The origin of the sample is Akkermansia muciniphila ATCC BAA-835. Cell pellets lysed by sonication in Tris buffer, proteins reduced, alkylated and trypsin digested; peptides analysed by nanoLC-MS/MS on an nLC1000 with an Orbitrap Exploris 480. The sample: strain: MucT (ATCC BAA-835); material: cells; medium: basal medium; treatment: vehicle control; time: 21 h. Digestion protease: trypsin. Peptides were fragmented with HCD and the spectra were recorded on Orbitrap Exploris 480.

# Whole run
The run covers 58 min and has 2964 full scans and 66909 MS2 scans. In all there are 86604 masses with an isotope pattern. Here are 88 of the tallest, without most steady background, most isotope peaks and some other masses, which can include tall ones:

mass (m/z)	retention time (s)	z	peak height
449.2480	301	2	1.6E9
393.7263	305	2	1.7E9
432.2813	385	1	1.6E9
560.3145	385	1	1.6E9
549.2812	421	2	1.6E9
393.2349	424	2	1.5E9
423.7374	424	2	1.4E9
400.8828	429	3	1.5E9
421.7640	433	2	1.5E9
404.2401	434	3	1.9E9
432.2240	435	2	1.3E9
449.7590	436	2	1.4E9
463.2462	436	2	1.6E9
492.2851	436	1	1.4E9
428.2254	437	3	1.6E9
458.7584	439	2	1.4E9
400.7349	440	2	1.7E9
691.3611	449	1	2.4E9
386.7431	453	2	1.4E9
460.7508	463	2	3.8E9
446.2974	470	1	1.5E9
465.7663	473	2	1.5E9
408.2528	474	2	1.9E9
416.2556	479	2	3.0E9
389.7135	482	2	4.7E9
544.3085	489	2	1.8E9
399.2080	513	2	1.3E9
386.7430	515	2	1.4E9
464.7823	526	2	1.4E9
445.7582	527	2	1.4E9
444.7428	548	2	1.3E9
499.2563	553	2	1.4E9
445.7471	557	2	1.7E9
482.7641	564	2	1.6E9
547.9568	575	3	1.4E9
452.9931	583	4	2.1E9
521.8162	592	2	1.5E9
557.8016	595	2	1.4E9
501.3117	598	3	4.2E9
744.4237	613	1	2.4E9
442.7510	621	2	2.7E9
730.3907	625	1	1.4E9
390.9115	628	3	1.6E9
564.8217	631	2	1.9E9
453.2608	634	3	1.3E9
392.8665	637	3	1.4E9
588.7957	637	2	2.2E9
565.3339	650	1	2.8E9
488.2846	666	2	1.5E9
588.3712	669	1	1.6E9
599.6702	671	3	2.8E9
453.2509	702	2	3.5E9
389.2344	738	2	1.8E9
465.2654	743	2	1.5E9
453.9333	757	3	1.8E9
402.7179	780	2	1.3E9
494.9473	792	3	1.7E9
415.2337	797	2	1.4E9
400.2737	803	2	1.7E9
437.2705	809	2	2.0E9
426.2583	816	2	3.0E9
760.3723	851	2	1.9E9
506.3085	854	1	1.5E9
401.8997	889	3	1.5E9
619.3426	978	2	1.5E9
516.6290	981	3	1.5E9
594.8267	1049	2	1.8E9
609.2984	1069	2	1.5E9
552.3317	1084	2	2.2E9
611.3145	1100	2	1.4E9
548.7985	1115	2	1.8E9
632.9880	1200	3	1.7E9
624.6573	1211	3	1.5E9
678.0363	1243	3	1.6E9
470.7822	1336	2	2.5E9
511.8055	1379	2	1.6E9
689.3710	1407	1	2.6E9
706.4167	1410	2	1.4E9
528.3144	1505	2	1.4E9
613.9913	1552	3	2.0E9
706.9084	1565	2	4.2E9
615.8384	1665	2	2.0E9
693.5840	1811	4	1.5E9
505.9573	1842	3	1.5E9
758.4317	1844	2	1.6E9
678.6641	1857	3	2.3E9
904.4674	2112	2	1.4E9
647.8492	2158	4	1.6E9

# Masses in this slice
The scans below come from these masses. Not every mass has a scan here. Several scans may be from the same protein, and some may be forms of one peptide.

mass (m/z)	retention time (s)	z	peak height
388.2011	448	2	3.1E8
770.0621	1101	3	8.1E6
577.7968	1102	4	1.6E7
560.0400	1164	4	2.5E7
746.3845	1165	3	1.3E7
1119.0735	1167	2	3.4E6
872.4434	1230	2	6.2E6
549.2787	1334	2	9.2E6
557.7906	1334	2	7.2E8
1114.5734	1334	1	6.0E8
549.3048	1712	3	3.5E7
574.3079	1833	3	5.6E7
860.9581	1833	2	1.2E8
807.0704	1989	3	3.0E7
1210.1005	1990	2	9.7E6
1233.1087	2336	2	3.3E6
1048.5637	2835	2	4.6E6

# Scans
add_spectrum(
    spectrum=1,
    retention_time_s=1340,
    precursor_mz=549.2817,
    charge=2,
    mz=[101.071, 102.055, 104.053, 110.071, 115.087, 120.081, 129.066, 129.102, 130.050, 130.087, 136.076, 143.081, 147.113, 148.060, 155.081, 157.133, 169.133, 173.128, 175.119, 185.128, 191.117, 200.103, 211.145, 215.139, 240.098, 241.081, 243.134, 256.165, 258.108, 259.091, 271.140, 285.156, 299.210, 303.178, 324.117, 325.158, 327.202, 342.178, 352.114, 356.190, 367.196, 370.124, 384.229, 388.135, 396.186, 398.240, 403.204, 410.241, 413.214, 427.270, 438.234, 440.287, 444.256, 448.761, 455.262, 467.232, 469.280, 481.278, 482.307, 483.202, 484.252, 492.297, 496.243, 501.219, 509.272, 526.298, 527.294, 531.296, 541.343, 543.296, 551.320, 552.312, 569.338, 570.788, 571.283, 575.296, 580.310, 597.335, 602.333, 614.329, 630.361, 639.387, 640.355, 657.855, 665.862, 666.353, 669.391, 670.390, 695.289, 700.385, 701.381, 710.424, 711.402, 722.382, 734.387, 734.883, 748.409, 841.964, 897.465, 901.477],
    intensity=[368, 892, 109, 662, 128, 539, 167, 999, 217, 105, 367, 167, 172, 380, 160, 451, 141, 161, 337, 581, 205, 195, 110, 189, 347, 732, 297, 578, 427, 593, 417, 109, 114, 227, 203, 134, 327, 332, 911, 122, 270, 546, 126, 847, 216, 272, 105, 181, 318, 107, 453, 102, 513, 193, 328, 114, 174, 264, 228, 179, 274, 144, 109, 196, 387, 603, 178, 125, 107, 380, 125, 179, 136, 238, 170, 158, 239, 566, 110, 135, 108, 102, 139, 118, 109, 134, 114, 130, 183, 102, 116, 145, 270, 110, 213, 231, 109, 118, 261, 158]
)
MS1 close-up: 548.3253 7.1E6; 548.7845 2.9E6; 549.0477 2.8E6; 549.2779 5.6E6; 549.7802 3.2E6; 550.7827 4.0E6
Interpreted peaks: 148.06 y1 | 259.09 y2 | 388.14 y3 | 501.22 y4 | 185.13 b2 | 256.17 b3 | 327.20 b4 | 455.26 b5 | 526.30 b6 | 597.34 b7 | 710.42 b8 | 130.05 y1-H2O | 241.08 y2-H2O | 370.12 y3-H2O | 438.23 b5-NH3 | 509.27 b6-NH3 | 580.31 b7-NH3 | 157.13 a2 | 569.34 a7 | 271.14 internal-AAQ | 342.18 internal-AAAQ | 101.07 imm Q | 102.06 imm E
Best candidate: LAAAQAALEQ[Ammonia-loss]E - 70%

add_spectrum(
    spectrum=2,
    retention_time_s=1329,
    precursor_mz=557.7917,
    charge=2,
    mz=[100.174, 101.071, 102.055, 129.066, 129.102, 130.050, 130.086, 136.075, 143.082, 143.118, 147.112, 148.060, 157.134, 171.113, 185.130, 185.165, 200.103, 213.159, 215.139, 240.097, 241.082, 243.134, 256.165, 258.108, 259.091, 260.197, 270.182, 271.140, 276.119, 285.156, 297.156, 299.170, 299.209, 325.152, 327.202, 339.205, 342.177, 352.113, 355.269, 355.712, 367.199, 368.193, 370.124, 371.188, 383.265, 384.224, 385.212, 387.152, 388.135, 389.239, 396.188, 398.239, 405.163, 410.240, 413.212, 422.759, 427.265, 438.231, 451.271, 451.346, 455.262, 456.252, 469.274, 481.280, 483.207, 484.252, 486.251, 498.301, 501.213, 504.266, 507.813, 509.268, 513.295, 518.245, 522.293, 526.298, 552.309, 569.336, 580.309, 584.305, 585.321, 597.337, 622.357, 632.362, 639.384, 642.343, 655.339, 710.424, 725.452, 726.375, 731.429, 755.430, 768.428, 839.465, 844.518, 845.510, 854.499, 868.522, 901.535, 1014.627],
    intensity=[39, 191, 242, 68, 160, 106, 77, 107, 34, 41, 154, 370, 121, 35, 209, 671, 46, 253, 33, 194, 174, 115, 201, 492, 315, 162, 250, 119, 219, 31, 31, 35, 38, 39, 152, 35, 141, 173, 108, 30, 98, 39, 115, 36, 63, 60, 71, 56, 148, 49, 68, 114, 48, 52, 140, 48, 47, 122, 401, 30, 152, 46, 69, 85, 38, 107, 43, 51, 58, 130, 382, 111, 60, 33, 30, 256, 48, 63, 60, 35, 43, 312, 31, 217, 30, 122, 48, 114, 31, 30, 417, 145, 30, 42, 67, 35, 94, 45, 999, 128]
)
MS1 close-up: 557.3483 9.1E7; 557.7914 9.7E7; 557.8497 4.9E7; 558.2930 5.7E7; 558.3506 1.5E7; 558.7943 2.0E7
Interpreted peaks: 148.06 y1 | 276.12 y2 | 405.16 y3 | 518.25 y4 | 185.13 b2 | 256.17 b3 | 327.20 b4 | 455.26 b5 | 526.30 b6 | 597.34 b7 | 710.42 b8 | 839.47 b9 | 130.05 y1-H2O | 258.11 y2-H2O | 259.09 y2-NH3 | 387.15 y3-H2O | 388.14 y3-NH3 | 501.21 y4-NH3 | 438.23 b5-NH3 | 509.27 b6-NH3 | 580.31 b7-NH3 | 157.13 a2 | 299.21 a4 | 427.27 a5 | 498.30 a6 | 271.14 internal-AAQ | 342.18 internal-AAAQ | 384.22 internal-QAAL | 101.07 imm Q | 102.06 imm E
Best candidate: LAAAQAALEQE - 99%
Probably co-isolated: VLGIVKDELK, 2+, precursor 557.35. Ions: 147.11 y1 | 213.16 b2 | 260.20 y2 | 270.18 b3 | 383.27 b4 | 389.24 y3 | 504.27 y4 | 632.36 y5 | 725.45 b7 | 731.43 y6 | 844.52 y7 | 854.50 b8 | 901.54 y8 | 1014.63 y9

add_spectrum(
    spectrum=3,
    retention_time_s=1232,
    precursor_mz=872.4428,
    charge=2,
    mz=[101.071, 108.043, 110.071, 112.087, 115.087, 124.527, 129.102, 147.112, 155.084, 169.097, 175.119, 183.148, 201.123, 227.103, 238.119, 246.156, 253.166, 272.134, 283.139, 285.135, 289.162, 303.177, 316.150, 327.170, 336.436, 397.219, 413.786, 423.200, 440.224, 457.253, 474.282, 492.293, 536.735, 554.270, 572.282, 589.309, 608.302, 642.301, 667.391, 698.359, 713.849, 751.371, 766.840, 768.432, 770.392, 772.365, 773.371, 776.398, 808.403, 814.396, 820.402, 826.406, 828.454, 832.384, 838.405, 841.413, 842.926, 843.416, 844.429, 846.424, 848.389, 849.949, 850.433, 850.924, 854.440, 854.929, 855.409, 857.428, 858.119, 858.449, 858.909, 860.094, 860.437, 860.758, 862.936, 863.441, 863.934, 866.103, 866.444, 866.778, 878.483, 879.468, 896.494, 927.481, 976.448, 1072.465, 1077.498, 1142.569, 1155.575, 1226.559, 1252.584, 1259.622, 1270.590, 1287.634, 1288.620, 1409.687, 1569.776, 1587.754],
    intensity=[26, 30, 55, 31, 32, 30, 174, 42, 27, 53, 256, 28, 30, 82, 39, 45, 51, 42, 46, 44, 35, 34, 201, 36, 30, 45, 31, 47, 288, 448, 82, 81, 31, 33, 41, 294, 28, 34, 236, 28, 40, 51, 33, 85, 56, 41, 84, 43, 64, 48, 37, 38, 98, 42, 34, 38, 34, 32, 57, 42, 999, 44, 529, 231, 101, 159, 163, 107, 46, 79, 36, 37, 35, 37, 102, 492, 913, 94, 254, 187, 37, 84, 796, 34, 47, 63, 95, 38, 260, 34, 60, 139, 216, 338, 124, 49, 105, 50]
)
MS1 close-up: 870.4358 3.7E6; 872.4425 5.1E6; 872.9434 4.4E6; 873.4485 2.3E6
Interpreted peaks: 175.12 y1 | 289.16 y2 | 457.25 y4 | 667.39 y6 | 768.43 y7 | 896.49 y8 | 1155.58 y11 | 1270.59 y12 | 713.85 y13²⁺ | 770.39 y14²⁺ | 474.28 b4 | 589.31 b5 | 848.39 b8 | 976.45 b9 | 1077.50 b10 | 1287.63 b12 | 1569.78 b15 | 272.13 y2-NH3 | 440.22 y4-NH3 | 878.48 y8-H2O | 879.47 y8-NH3 | 1252.58 y12-H2O | 1409.69 y13-NH3 | 572.28 b5-NH3 | 863.44 prec-H2O²⁺ | 863.93 prec-NH3²⁺ | 169.10 internal-PA | 283.14 internal-PAN | 101.07 imm Q | 112.09 imm R-NH3
Best candidate: GFLRDGSDQTPIPANR - 99%

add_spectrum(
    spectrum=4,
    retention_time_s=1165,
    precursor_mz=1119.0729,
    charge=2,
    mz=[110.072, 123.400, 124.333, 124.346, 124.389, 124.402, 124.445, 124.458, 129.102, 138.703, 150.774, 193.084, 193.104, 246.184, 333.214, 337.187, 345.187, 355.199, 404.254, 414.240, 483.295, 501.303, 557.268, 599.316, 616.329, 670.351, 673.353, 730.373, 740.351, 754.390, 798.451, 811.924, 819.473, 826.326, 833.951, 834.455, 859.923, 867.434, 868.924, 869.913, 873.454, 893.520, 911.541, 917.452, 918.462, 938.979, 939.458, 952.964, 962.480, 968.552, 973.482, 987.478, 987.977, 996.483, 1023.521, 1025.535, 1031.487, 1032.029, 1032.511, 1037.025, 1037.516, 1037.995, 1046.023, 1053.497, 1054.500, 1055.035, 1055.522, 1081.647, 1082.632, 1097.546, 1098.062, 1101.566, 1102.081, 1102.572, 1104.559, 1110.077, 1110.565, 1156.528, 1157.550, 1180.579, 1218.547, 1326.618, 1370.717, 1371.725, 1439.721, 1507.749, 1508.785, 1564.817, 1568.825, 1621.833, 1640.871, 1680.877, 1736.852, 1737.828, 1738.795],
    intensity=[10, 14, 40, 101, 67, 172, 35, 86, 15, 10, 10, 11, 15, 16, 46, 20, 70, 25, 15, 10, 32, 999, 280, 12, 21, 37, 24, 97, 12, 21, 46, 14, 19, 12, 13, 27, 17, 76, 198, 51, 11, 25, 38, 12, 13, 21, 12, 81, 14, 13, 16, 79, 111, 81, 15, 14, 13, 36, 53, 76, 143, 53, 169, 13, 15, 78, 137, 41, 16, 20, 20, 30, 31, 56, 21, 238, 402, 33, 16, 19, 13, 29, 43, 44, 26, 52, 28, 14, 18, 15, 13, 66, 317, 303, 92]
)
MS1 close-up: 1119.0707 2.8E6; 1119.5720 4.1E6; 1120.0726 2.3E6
Interpreted peaks: 246.18 y2 | 333.21 y3 | 404.25 y4 | 501.30 y5 | 616.33 y6 | 673.35 y7 | 730.37 y8 | 867.43 y9 | 996.48 y10 | 1053.50 y11 | 1156.53 y12 | 1326.62 y14 | 1439.72 y15 | 1680.88 y17 | 345.19 b3 | 557.27 b5 | 670.35 b6 | 798.45 b7 | 911.54 b8 | 968.55 b9 | 1081.65 b10 | 1370.72 b13 | 1507.75 b14 | 754.39 b14²⁺ | 1564.82 b15 | 1621.83 b16 | 1736.85 b17 | 868.92 b17²⁺ | 917.45 b18²⁺ | 952.96 b19²⁺ | 1046.02 b21²⁺ | 129.10 y1-H2O | 483.30 y5-H2O | 893.52 b8-H2O | 859.92 b17-H2O²⁺ | 987.48 b20-H2O²⁺ | 987.98 b20-NH3²⁺ | 1037.03 b21-H2O²⁺ | 1037.52 b21-NH3²⁺ | 1110.08 prec-H2O²⁺ | 1110.57 prec-NH3²⁺ | 355.20 internal-PASV | 110.07 imm H | 1054.50 y11 13C | 1371.73 b13 13C
Best candidate: STRPDIKLGICGEHGGDPASVK - 99%

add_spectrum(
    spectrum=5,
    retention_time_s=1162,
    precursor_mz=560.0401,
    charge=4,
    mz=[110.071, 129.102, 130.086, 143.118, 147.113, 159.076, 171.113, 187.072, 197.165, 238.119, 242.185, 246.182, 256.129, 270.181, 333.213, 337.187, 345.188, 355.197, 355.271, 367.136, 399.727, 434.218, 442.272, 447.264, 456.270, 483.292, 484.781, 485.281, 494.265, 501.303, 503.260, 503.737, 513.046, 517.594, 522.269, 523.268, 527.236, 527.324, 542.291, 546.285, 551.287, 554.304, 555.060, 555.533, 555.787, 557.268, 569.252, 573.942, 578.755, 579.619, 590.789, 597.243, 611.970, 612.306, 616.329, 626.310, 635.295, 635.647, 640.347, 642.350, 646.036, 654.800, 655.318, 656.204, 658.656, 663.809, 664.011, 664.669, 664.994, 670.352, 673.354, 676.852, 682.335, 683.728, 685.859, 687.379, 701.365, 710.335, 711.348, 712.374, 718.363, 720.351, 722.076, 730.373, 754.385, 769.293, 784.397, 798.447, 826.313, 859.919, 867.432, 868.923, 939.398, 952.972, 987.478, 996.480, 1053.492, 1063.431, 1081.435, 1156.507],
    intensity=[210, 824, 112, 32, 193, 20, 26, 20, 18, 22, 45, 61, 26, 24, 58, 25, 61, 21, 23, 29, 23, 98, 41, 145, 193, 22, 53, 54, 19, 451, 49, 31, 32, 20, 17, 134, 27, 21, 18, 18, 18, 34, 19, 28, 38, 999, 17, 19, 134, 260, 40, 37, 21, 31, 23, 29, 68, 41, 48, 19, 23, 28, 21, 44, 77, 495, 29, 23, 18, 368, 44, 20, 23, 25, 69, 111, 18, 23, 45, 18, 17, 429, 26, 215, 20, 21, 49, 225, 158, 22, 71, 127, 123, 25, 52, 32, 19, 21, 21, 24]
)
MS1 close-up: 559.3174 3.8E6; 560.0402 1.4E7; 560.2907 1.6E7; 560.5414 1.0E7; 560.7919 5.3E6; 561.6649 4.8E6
The same neutral mass as scan 4, in a different charge state and at about the same time. Recurring here: scan 4's y5, y6, y7, y8, y9, y10, y11 and y12.
Interpreted peaks: 147.11 y1 | 246.18 y2 | 333.21 y3 | 501.30 y5 | 616.33 y6 | 673.35 y7 | 730.37 y8 | 867.43 y9 | 434.22 y9²⁺ | 996.48 y10 | 1053.49 y11 | 1156.51 y12 | 578.76 y12²⁺ | 635.30 y13²⁺ | 663.81 y14²⁺ | 720.35 y15²⁺ | 784.40 y16²⁺ | 523.27 y16³⁺ | 345.19 b3 | 557.27 b5 | 670.35 b6 | 798.45 b7 | 399.73 b7²⁺ | 456.27 b8²⁺ | 484.78 b9²⁺ | 685.86 b13²⁺ | 754.39 b14²⁺ | 503.26 b14³⁺ | 522.27 b15³⁺ | 868.92 b17²⁺ | 579.62 b17³⁺ | 611.97 b18³⁺ | 952.97 b19²⁺ | 635.65 b19³⁺ | 129.10 y1-H2O | 130.09 y1-NH3 | 483.29 y5-H2O | 654.80 y14-H2O²⁺ | 711.35 y15-H2O²⁺ | 447.26 b8-H2O²⁺ | 676.85 b13-H2O²⁺ | 859.92 b17-H2O²⁺ | 987.48 b20-H2O²⁺ | 555.53 prec-H2O⁴⁺ | 555.79 prec-NH3⁴⁺ | 143.12 internal-LG-CO | 159.08 internal-AS | 171.11 internal-LG | 187.07 internal-GE | 238.12 internal-PAS-H2O | 242.19 internal-IK | 256.13 internal-PAS | 355.20 internal-PASV | 355.27 internal-IKL | 367.14 internal-HGGD | 110.07 imm H | 485.28 b9²⁺ 13C | 612.31 b18³⁺ 13C
Best candidate: STRPDIKLGICGEHGGDPASVK - 99%

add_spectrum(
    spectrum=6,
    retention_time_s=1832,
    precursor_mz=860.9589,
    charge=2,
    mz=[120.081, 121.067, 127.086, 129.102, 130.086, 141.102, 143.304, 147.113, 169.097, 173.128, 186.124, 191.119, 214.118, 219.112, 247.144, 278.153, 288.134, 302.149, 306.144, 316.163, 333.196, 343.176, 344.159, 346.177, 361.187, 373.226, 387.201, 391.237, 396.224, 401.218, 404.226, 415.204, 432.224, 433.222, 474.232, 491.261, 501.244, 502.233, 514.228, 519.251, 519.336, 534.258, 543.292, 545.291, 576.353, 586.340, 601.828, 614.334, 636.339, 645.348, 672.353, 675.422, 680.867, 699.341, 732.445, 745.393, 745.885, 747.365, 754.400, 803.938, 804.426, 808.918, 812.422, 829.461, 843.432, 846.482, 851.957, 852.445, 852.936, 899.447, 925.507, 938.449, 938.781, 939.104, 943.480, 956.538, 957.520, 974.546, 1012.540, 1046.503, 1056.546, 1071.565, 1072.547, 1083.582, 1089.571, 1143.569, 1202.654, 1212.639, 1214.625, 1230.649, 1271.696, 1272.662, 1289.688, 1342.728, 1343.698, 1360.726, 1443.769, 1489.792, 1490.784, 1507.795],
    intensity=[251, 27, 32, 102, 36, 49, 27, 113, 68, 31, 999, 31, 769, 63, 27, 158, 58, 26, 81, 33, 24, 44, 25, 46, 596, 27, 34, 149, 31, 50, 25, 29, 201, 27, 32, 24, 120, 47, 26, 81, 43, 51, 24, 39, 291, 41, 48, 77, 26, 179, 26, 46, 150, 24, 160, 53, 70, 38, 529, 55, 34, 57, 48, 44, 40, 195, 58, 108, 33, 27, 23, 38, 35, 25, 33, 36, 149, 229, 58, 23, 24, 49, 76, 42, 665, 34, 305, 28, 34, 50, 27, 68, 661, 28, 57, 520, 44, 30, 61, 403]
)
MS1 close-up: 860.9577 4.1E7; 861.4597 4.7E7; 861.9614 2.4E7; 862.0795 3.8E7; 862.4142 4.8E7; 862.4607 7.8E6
Interpreted peaks: 147.11 y1 | 278.15 y2 | 391.24 y3 | 519.34 y4 | 576.35 y5 | 675.42 y6 | 732.45 y7 | 846.48 y8 | 974.55 y9 | 1089.57 y10 | 545.29 y10²⁺ | 1202.65 y11 | 601.83 y11²⁺ | 1289.69 y12 | 645.35 y12²⁺ | 1360.73 y13 | 680.87 y13²⁺ | 1507.80 y14 | 754.40 y14²⁺ | 803.94 y15²⁺ | 214.12 b2 | 361.19 b3 | 432.22 b4 | 519.25 b5 | 747.37 b7 | 1443.77 b14 | 129.10 y1-H2O | 130.09 y1-NH3 | 373.23 y3-H2O | 829.46 y8-NH3 | 957.52 y9-NH3 | 1071.57 y10-H2O | 1072.55 y10-NH3 | 1272.66 y12-NH3 | 636.34 y12-H2O²⁺ | 1343.70 y13-NH3 | 672.35 y13-NH3²⁺ | 1489.79 y14-H2O | 745.39 y14-H2O²⁺ | 745.89 y14-NH3²⁺ | 343.18 b3-H2O | 344.16 b3-NH3 | 501.24 b5-H2O | 502.23 b5-NH3 | 614.33 b6-H2O | 186.12 a2 | 333.20 a3 | 404.23 a4 | 491.26 a5 | 851.96 prec-H2O²⁺ | 852.45 prec-NH3²⁺ | 191.12 internal-FA-CO | 219.11 internal-FA | 247.14 internal-VF | 288.13 internal-FAS-H2O | 306.14 internal-FAS | 120.08 imm F
Best candidate: NVFASIDQNGVGKLMK - 99%

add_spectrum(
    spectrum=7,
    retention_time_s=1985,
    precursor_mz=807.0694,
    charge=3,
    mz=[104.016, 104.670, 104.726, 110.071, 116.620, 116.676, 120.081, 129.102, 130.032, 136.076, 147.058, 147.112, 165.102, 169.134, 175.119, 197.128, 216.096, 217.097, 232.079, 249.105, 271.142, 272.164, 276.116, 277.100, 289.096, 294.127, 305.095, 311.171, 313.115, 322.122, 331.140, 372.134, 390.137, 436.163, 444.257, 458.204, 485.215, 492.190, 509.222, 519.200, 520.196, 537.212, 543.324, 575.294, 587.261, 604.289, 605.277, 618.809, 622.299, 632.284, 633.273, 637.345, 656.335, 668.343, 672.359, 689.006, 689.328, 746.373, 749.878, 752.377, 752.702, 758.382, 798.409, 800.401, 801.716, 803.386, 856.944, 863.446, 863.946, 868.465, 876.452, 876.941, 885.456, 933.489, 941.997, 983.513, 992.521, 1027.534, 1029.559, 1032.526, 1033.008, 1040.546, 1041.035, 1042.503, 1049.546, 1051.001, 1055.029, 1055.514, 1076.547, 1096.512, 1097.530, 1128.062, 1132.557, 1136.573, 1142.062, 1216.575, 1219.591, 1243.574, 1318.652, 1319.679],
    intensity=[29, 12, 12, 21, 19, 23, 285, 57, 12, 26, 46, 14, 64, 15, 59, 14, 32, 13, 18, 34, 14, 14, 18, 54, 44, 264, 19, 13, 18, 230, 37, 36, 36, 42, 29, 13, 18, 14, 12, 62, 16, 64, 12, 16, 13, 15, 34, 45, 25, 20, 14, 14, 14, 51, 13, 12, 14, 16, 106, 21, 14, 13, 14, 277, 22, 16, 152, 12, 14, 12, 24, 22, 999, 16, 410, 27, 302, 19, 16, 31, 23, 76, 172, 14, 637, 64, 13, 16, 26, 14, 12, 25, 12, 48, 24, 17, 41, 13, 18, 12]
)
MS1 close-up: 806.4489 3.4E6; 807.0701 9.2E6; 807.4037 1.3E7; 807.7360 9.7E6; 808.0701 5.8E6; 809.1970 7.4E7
Interpreted peaks: 175.12 y1 | 444.26 y4 | 543.32 y5 | 272.16 y5²⁺ | 575.29 y10²⁺ | 618.81 y11²⁺ | 668.34 y12²⁺ | 749.88 y13²⁺ | 800.40 y14²⁺ | 856.94 y15²⁺ | 885.46 y16²⁺ | 942.00 y17²⁺ | 992.52 y18²⁺ | 1049.55 y19²⁺ | 1136.57 y20²⁺ | 322.12 b2 | 436.16 b3 | 537.21 b4 | 165.10 y3-H2O²⁺ | 1132.56 y10-NH3 | 1219.59 y11-NH3 | 1318.65 y12-NH3 | 876.45 y16-H2O²⁺ | 876.94 y16-NH3²⁺ | 933.49 y17-NH3²⁺ | 983.51 y18-H2O²⁺ | 1041.04 y19-NH3²⁺ | 519.20 b4-H2O | 632.28 b5-H2O | 633.27 b5-NH3 | 294.13 a2 | 169.13 internal-VP-CO | 197.13 internal-VP | 216.10 internal-NT | 289.10 internal-C[Propionamide]N | 120.08 imm F | 136.08 imm Y
Best candidate: FC[Propionamide]NTLGLTYVSCSPYRVPTAR - 90%

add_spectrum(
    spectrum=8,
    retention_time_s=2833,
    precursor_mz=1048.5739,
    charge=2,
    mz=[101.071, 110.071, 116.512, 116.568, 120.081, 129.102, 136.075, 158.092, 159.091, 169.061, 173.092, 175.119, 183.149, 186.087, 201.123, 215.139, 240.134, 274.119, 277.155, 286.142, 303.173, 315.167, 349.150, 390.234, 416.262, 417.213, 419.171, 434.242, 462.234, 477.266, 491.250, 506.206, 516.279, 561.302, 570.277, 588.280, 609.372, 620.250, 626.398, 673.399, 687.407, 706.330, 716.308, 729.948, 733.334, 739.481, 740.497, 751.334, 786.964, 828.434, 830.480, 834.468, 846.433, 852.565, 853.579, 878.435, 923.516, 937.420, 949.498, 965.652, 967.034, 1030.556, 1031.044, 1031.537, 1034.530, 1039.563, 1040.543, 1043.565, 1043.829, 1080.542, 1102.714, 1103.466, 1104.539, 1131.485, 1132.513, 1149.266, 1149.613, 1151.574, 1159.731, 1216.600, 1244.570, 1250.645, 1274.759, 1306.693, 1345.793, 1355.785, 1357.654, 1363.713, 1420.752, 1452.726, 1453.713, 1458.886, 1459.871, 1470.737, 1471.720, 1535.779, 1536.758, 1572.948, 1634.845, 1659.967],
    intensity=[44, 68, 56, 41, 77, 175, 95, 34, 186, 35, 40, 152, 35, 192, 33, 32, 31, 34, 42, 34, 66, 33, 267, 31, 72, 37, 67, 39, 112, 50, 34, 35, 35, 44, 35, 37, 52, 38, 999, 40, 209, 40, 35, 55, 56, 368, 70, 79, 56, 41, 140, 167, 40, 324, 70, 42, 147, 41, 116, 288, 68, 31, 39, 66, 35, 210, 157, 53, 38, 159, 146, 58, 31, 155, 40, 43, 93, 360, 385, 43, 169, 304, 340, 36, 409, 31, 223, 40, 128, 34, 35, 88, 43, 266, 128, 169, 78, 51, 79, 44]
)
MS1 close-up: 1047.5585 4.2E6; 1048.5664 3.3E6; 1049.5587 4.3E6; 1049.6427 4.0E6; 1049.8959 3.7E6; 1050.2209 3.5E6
Interpreted peaks: 175.12 y1 | 416.26 y3 | 626.40 y5 | 739.48 y6 | 852.57 y7 | 965.65 y8 | 1102.71 y9 | 1159.73 y10 | 1274.76 y11 | 1345.79 y12 | 673.40 y12²⁺ | 1458.89 y13 | 729.95 y13²⁺ | 786.96 y14²⁺ | 1659.97 y15 | 830.48 y15²⁺ | 923.52 y16²⁺ | 967.03 y17²⁺ | 751.33 b6 | 1131.49 b10 | 1244.57 b11 | 1357.65 b12 | 1470.74 b13 | 158.09 y1-NH3 | 609.37 y5-NH3 | 419.17 b3-H2O | 506.21 b4-H2O | 620.25 b5-H2O | 733.33 b6-H2O | 1452.73 b13-H2O | 1453.71 b13-NH3 | 1039.56 prec-H2O²⁺ | 274.12 internal-SW | 315.17 internal-SNL | 101.07 imm Q | 110.07 imm H | 136.08 imm Y | 159.09 imm W
Best candidate: YSWSNLADGHLLLPLLQR - 99%

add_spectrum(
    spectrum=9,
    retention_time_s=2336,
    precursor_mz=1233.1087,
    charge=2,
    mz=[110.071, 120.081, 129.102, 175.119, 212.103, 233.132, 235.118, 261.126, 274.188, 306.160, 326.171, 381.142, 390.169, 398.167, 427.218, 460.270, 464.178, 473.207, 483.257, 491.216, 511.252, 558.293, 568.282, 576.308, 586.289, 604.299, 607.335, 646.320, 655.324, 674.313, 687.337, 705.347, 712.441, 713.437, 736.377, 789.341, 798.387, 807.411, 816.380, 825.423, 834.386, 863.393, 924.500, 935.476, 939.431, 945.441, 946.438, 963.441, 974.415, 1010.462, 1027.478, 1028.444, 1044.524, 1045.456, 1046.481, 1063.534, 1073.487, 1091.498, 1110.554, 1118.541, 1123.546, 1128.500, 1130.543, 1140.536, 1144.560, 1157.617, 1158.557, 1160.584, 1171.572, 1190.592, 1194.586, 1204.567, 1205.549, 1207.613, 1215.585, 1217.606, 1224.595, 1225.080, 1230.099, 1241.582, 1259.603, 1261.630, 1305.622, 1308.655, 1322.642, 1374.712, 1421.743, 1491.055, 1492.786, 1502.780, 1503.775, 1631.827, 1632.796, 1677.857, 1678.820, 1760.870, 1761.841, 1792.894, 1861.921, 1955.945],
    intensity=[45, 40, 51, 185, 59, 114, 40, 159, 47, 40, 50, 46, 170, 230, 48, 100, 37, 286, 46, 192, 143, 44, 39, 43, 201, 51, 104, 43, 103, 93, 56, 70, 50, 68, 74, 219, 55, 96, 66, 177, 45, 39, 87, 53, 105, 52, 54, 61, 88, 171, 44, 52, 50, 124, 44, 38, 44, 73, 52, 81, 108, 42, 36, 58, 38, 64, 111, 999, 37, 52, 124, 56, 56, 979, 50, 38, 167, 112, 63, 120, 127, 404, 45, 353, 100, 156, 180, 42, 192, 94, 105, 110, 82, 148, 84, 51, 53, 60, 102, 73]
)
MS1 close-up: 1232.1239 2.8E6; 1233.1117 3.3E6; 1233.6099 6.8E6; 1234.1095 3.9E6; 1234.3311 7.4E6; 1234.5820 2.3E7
Interpreted peaks: 175.12 y1 | 274.19 y2 | 460.27 y3 | 607.34 y4 | 736.38 y5 | 807.41 y6 | 935.48 y7 | 1063.53 y8 | 1160.58 y9 | 1261.63 y10 | 1374.71 y11 | 1502.78 y12 | 1631.83 y13 | 1760.87 y14 | 1861.92 y15 | 261.13 b2 | 390.17 b3 | 491.22 b4 | 604.30 b5 | 705.35 b6 | 834.39 b7 | 963.44 b8 | 1091.50 b9 | 1204.57 b10 | 1305.62 b11 | 326.17 b3-CH4SO | 427.22 b4-CH4SO | 473.21 b4-H2O | 586.29 b5-H2O | 687.34 b6-H2O | 816.38 b7-H2O | 1073.49 b9-H2O | 233.13 a2 | 576.31 a5 | 1224.60 prec-NH3²⁺ | 120.08 imm F | 1503.78 y12 13C
Best candidate: M[Oxidation]IETITEEQLTPQQAEFWVR - 99%

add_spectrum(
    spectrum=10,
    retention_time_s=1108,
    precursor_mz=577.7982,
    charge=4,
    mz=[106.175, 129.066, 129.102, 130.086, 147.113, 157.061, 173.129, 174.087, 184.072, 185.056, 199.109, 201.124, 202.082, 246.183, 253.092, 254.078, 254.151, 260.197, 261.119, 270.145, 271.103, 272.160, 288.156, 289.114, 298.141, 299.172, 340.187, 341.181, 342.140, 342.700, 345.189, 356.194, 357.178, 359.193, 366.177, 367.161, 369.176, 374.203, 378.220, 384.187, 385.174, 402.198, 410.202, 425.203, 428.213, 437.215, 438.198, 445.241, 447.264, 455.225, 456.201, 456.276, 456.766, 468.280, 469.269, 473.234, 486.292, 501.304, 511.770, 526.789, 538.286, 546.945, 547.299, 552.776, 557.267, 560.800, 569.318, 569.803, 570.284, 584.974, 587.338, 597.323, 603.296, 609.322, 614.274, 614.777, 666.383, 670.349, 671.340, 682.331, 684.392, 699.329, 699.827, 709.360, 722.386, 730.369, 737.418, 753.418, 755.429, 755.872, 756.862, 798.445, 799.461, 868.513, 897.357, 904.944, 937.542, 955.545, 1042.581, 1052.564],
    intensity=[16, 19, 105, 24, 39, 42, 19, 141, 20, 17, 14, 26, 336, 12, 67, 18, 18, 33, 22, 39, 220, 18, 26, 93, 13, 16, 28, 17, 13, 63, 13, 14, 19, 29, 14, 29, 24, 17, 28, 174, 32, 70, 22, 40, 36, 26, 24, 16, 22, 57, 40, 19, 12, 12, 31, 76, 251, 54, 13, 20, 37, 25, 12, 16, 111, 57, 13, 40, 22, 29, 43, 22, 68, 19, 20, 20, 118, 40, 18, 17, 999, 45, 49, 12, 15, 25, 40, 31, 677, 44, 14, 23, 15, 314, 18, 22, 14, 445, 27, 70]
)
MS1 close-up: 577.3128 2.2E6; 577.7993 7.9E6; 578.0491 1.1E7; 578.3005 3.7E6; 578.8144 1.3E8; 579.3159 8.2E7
Interpreted peaks: 147.11 y1 | 246.18 y2 | 501.30 y5 | 730.37 y8 | 614.27 y12²⁺ | 699.33 y14²⁺ | 755.87 y15²⁺ | 546.95 y16³⁺ | 345.19 b3 | 557.27 b5 | 670.35 b6 | 798.45 b7 | 456.28 b8²⁺ | 603.30 b17³⁺ | 129.10 y1-H2O | 130.09 y1-NH3 | 357.18 y8-NH3²⁺ | 447.26 b8-H2O²⁺ | 614.78 y12²⁺ 13C | 699.83 y14²⁺ 13C
Best candidate: STRPDIKLGIC[Propionamide]GEHGGDPASVK - 35%

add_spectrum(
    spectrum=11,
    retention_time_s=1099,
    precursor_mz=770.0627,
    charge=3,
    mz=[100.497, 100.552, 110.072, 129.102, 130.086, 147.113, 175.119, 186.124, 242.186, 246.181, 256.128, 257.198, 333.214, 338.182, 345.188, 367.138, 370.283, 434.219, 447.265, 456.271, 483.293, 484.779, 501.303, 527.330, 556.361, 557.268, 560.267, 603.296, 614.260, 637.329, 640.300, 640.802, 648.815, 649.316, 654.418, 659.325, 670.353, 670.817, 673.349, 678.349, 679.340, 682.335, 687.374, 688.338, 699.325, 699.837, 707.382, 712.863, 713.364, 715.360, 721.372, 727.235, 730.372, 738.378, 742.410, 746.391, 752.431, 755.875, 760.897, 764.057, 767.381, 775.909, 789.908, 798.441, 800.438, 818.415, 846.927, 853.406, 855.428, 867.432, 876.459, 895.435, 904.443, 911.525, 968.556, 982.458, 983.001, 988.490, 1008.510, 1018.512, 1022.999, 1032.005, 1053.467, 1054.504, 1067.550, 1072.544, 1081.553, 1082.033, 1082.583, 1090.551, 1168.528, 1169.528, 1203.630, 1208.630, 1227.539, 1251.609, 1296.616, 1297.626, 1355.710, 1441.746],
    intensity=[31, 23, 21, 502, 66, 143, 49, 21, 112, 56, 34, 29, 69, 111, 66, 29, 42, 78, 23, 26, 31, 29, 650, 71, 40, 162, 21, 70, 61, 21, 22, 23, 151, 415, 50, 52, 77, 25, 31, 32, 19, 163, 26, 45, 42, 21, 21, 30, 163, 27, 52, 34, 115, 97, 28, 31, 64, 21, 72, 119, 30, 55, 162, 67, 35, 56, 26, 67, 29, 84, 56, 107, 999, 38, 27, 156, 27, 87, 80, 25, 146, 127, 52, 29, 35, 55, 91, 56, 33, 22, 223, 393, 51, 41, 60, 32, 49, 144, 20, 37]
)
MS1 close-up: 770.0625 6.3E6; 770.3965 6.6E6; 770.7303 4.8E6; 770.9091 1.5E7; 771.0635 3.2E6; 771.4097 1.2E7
Relative to scan 5, this peptide measures about 71.03 Da heavier. Recurring here: that scan's y1, y2, y3, y5, y7, y8, y9 and y9²⁺. Moved by the same mass, divided by the ion's charge: scan 5's b13²⁺ to 721.37, b14²⁺ to 789.91, b17²⁺ to 904.44, b19²⁺ to 988.49, y12 to 1227.54.
Interpreted peaks: 147.11 y1 | 246.18 y2 | 333.21 y3 | 501.30 y5 | 673.35 y7 | 730.37 y8 | 867.43 y9 | 434.22 y9²⁺ | 1227.54 y12 | 670.82 y13²⁺ | 699.33 y14²⁺ | 755.88 y15²⁺ | 876.46 y17²⁺ | 345.19 b3 | 557.27 b5 | 670.35 b6 | 798.44 b7 | 911.53 b8 | 456.27 b8²⁺ | 968.56 b9 | 484.78 b9²⁺ | 1441.75 b13 | 721.37 b13²⁺ | 789.91 b14²⁺ | 818.42 b15²⁺ | 846.93 b16²⁺ | 904.44 b17²⁺ | 988.49 b19²⁺ | 1032.01 b20²⁺ | 129.10 y1-H2O | 130.09 y1-NH3 | 483.29 y5-H2O | 447.27 b8-H2O²⁺ | 712.86 b13-NH3²⁺ | 895.44 b17-H2O²⁺ | 1023.00 b20-H2O²⁺ | 1072.54 b21-H2O²⁺ | 764.06 prec-H2O³⁺ | 242.19 internal-IK | 256.13 internal-PAS | 367.14 internal-HGGD | 110.07 imm H
Best candidate: STRPDIKLGIC[Propionamide]GEHGGDPASVK - 70%

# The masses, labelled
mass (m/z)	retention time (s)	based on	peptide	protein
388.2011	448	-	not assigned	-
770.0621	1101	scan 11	STRPDIKLGIC[Propionamide]GEHGGDPASVK (uncertain)	Pyruvate, phosphate dikinase (B2UNS1), if the peptide is right
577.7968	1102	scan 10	STRPDIKLGIC[Propionamide]GEHGGDPASVK (only a guess)	Pyruvate, phosphate dikinase (B2UNS1), if the peptide is right
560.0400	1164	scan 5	STRPDIKLGICGEHGGDPASVK	Pyruvate, phosphate dikinase (B2UNS1)
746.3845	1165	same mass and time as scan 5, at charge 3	STRPDIKLGICGEHGGDPASVK	Pyruvate, phosphate dikinase (B2UNS1)
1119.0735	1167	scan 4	STRPDIKLGICGEHGGDPASVK	Pyruvate, phosphate dikinase (B2UNS1)
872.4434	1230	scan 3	GFLRDGSDQTPIPANR	Conserved hypothetical membrane protein (B2ULT5)
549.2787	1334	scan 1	LAAAQAALEQ[Ammonia-loss]E (uncertain)	Pyruvate, phosphate dikinase (B2UNS1), if the peptide is right
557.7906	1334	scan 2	LAAAQAALEQE	Pyruvate, phosphate dikinase (B2UNS1)
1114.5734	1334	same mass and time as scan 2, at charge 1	LAAAQAALEQE	Pyruvate, phosphate dikinase (B2UNS1)
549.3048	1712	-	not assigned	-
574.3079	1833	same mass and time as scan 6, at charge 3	NVFASIDQNGVGKLMK	Pyruvate, phosphate dikinase (B2UNS1)
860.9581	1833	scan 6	NVFASIDQNGVGKLMK	Pyruvate, phosphate dikinase (B2UNS1)
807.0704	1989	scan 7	FC[Propionamide]NTLGLTYVSCSPYRVPTAR	Pyruvate, phosphate dikinase (B2UNS1)
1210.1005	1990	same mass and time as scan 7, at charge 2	FC[Propionamide]NTLGLTYVSCSPYRVPTAR	Pyruvate, phosphate dikinase (B2UNS1)
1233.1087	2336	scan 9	M[Oxidation]IETITEEQLTPQQAEFWVR	Tetratricopeptide repeat protein (B2UKZ2)
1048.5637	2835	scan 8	YSWSNLADGHLLLPLLQR	Conserved hypothetical membrane protein (B2ULT5)

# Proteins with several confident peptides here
- Scans 2, 4, 5, 6 and 7: 4 peptides of Pyruvate, phosphate dikinase (Amuc_1974, B2UNS1). These scans cover residues 838-853 and 861-914 of its 914 residues. Scans 1, 10 and 11 may belong here too.
- Scans 3 and 8: 2 peptides of Conserved hypothetical membrane protein (Amuc_0135, B2ULT5). These scans cover residues 446-461 and 506-523 of its 660 residues.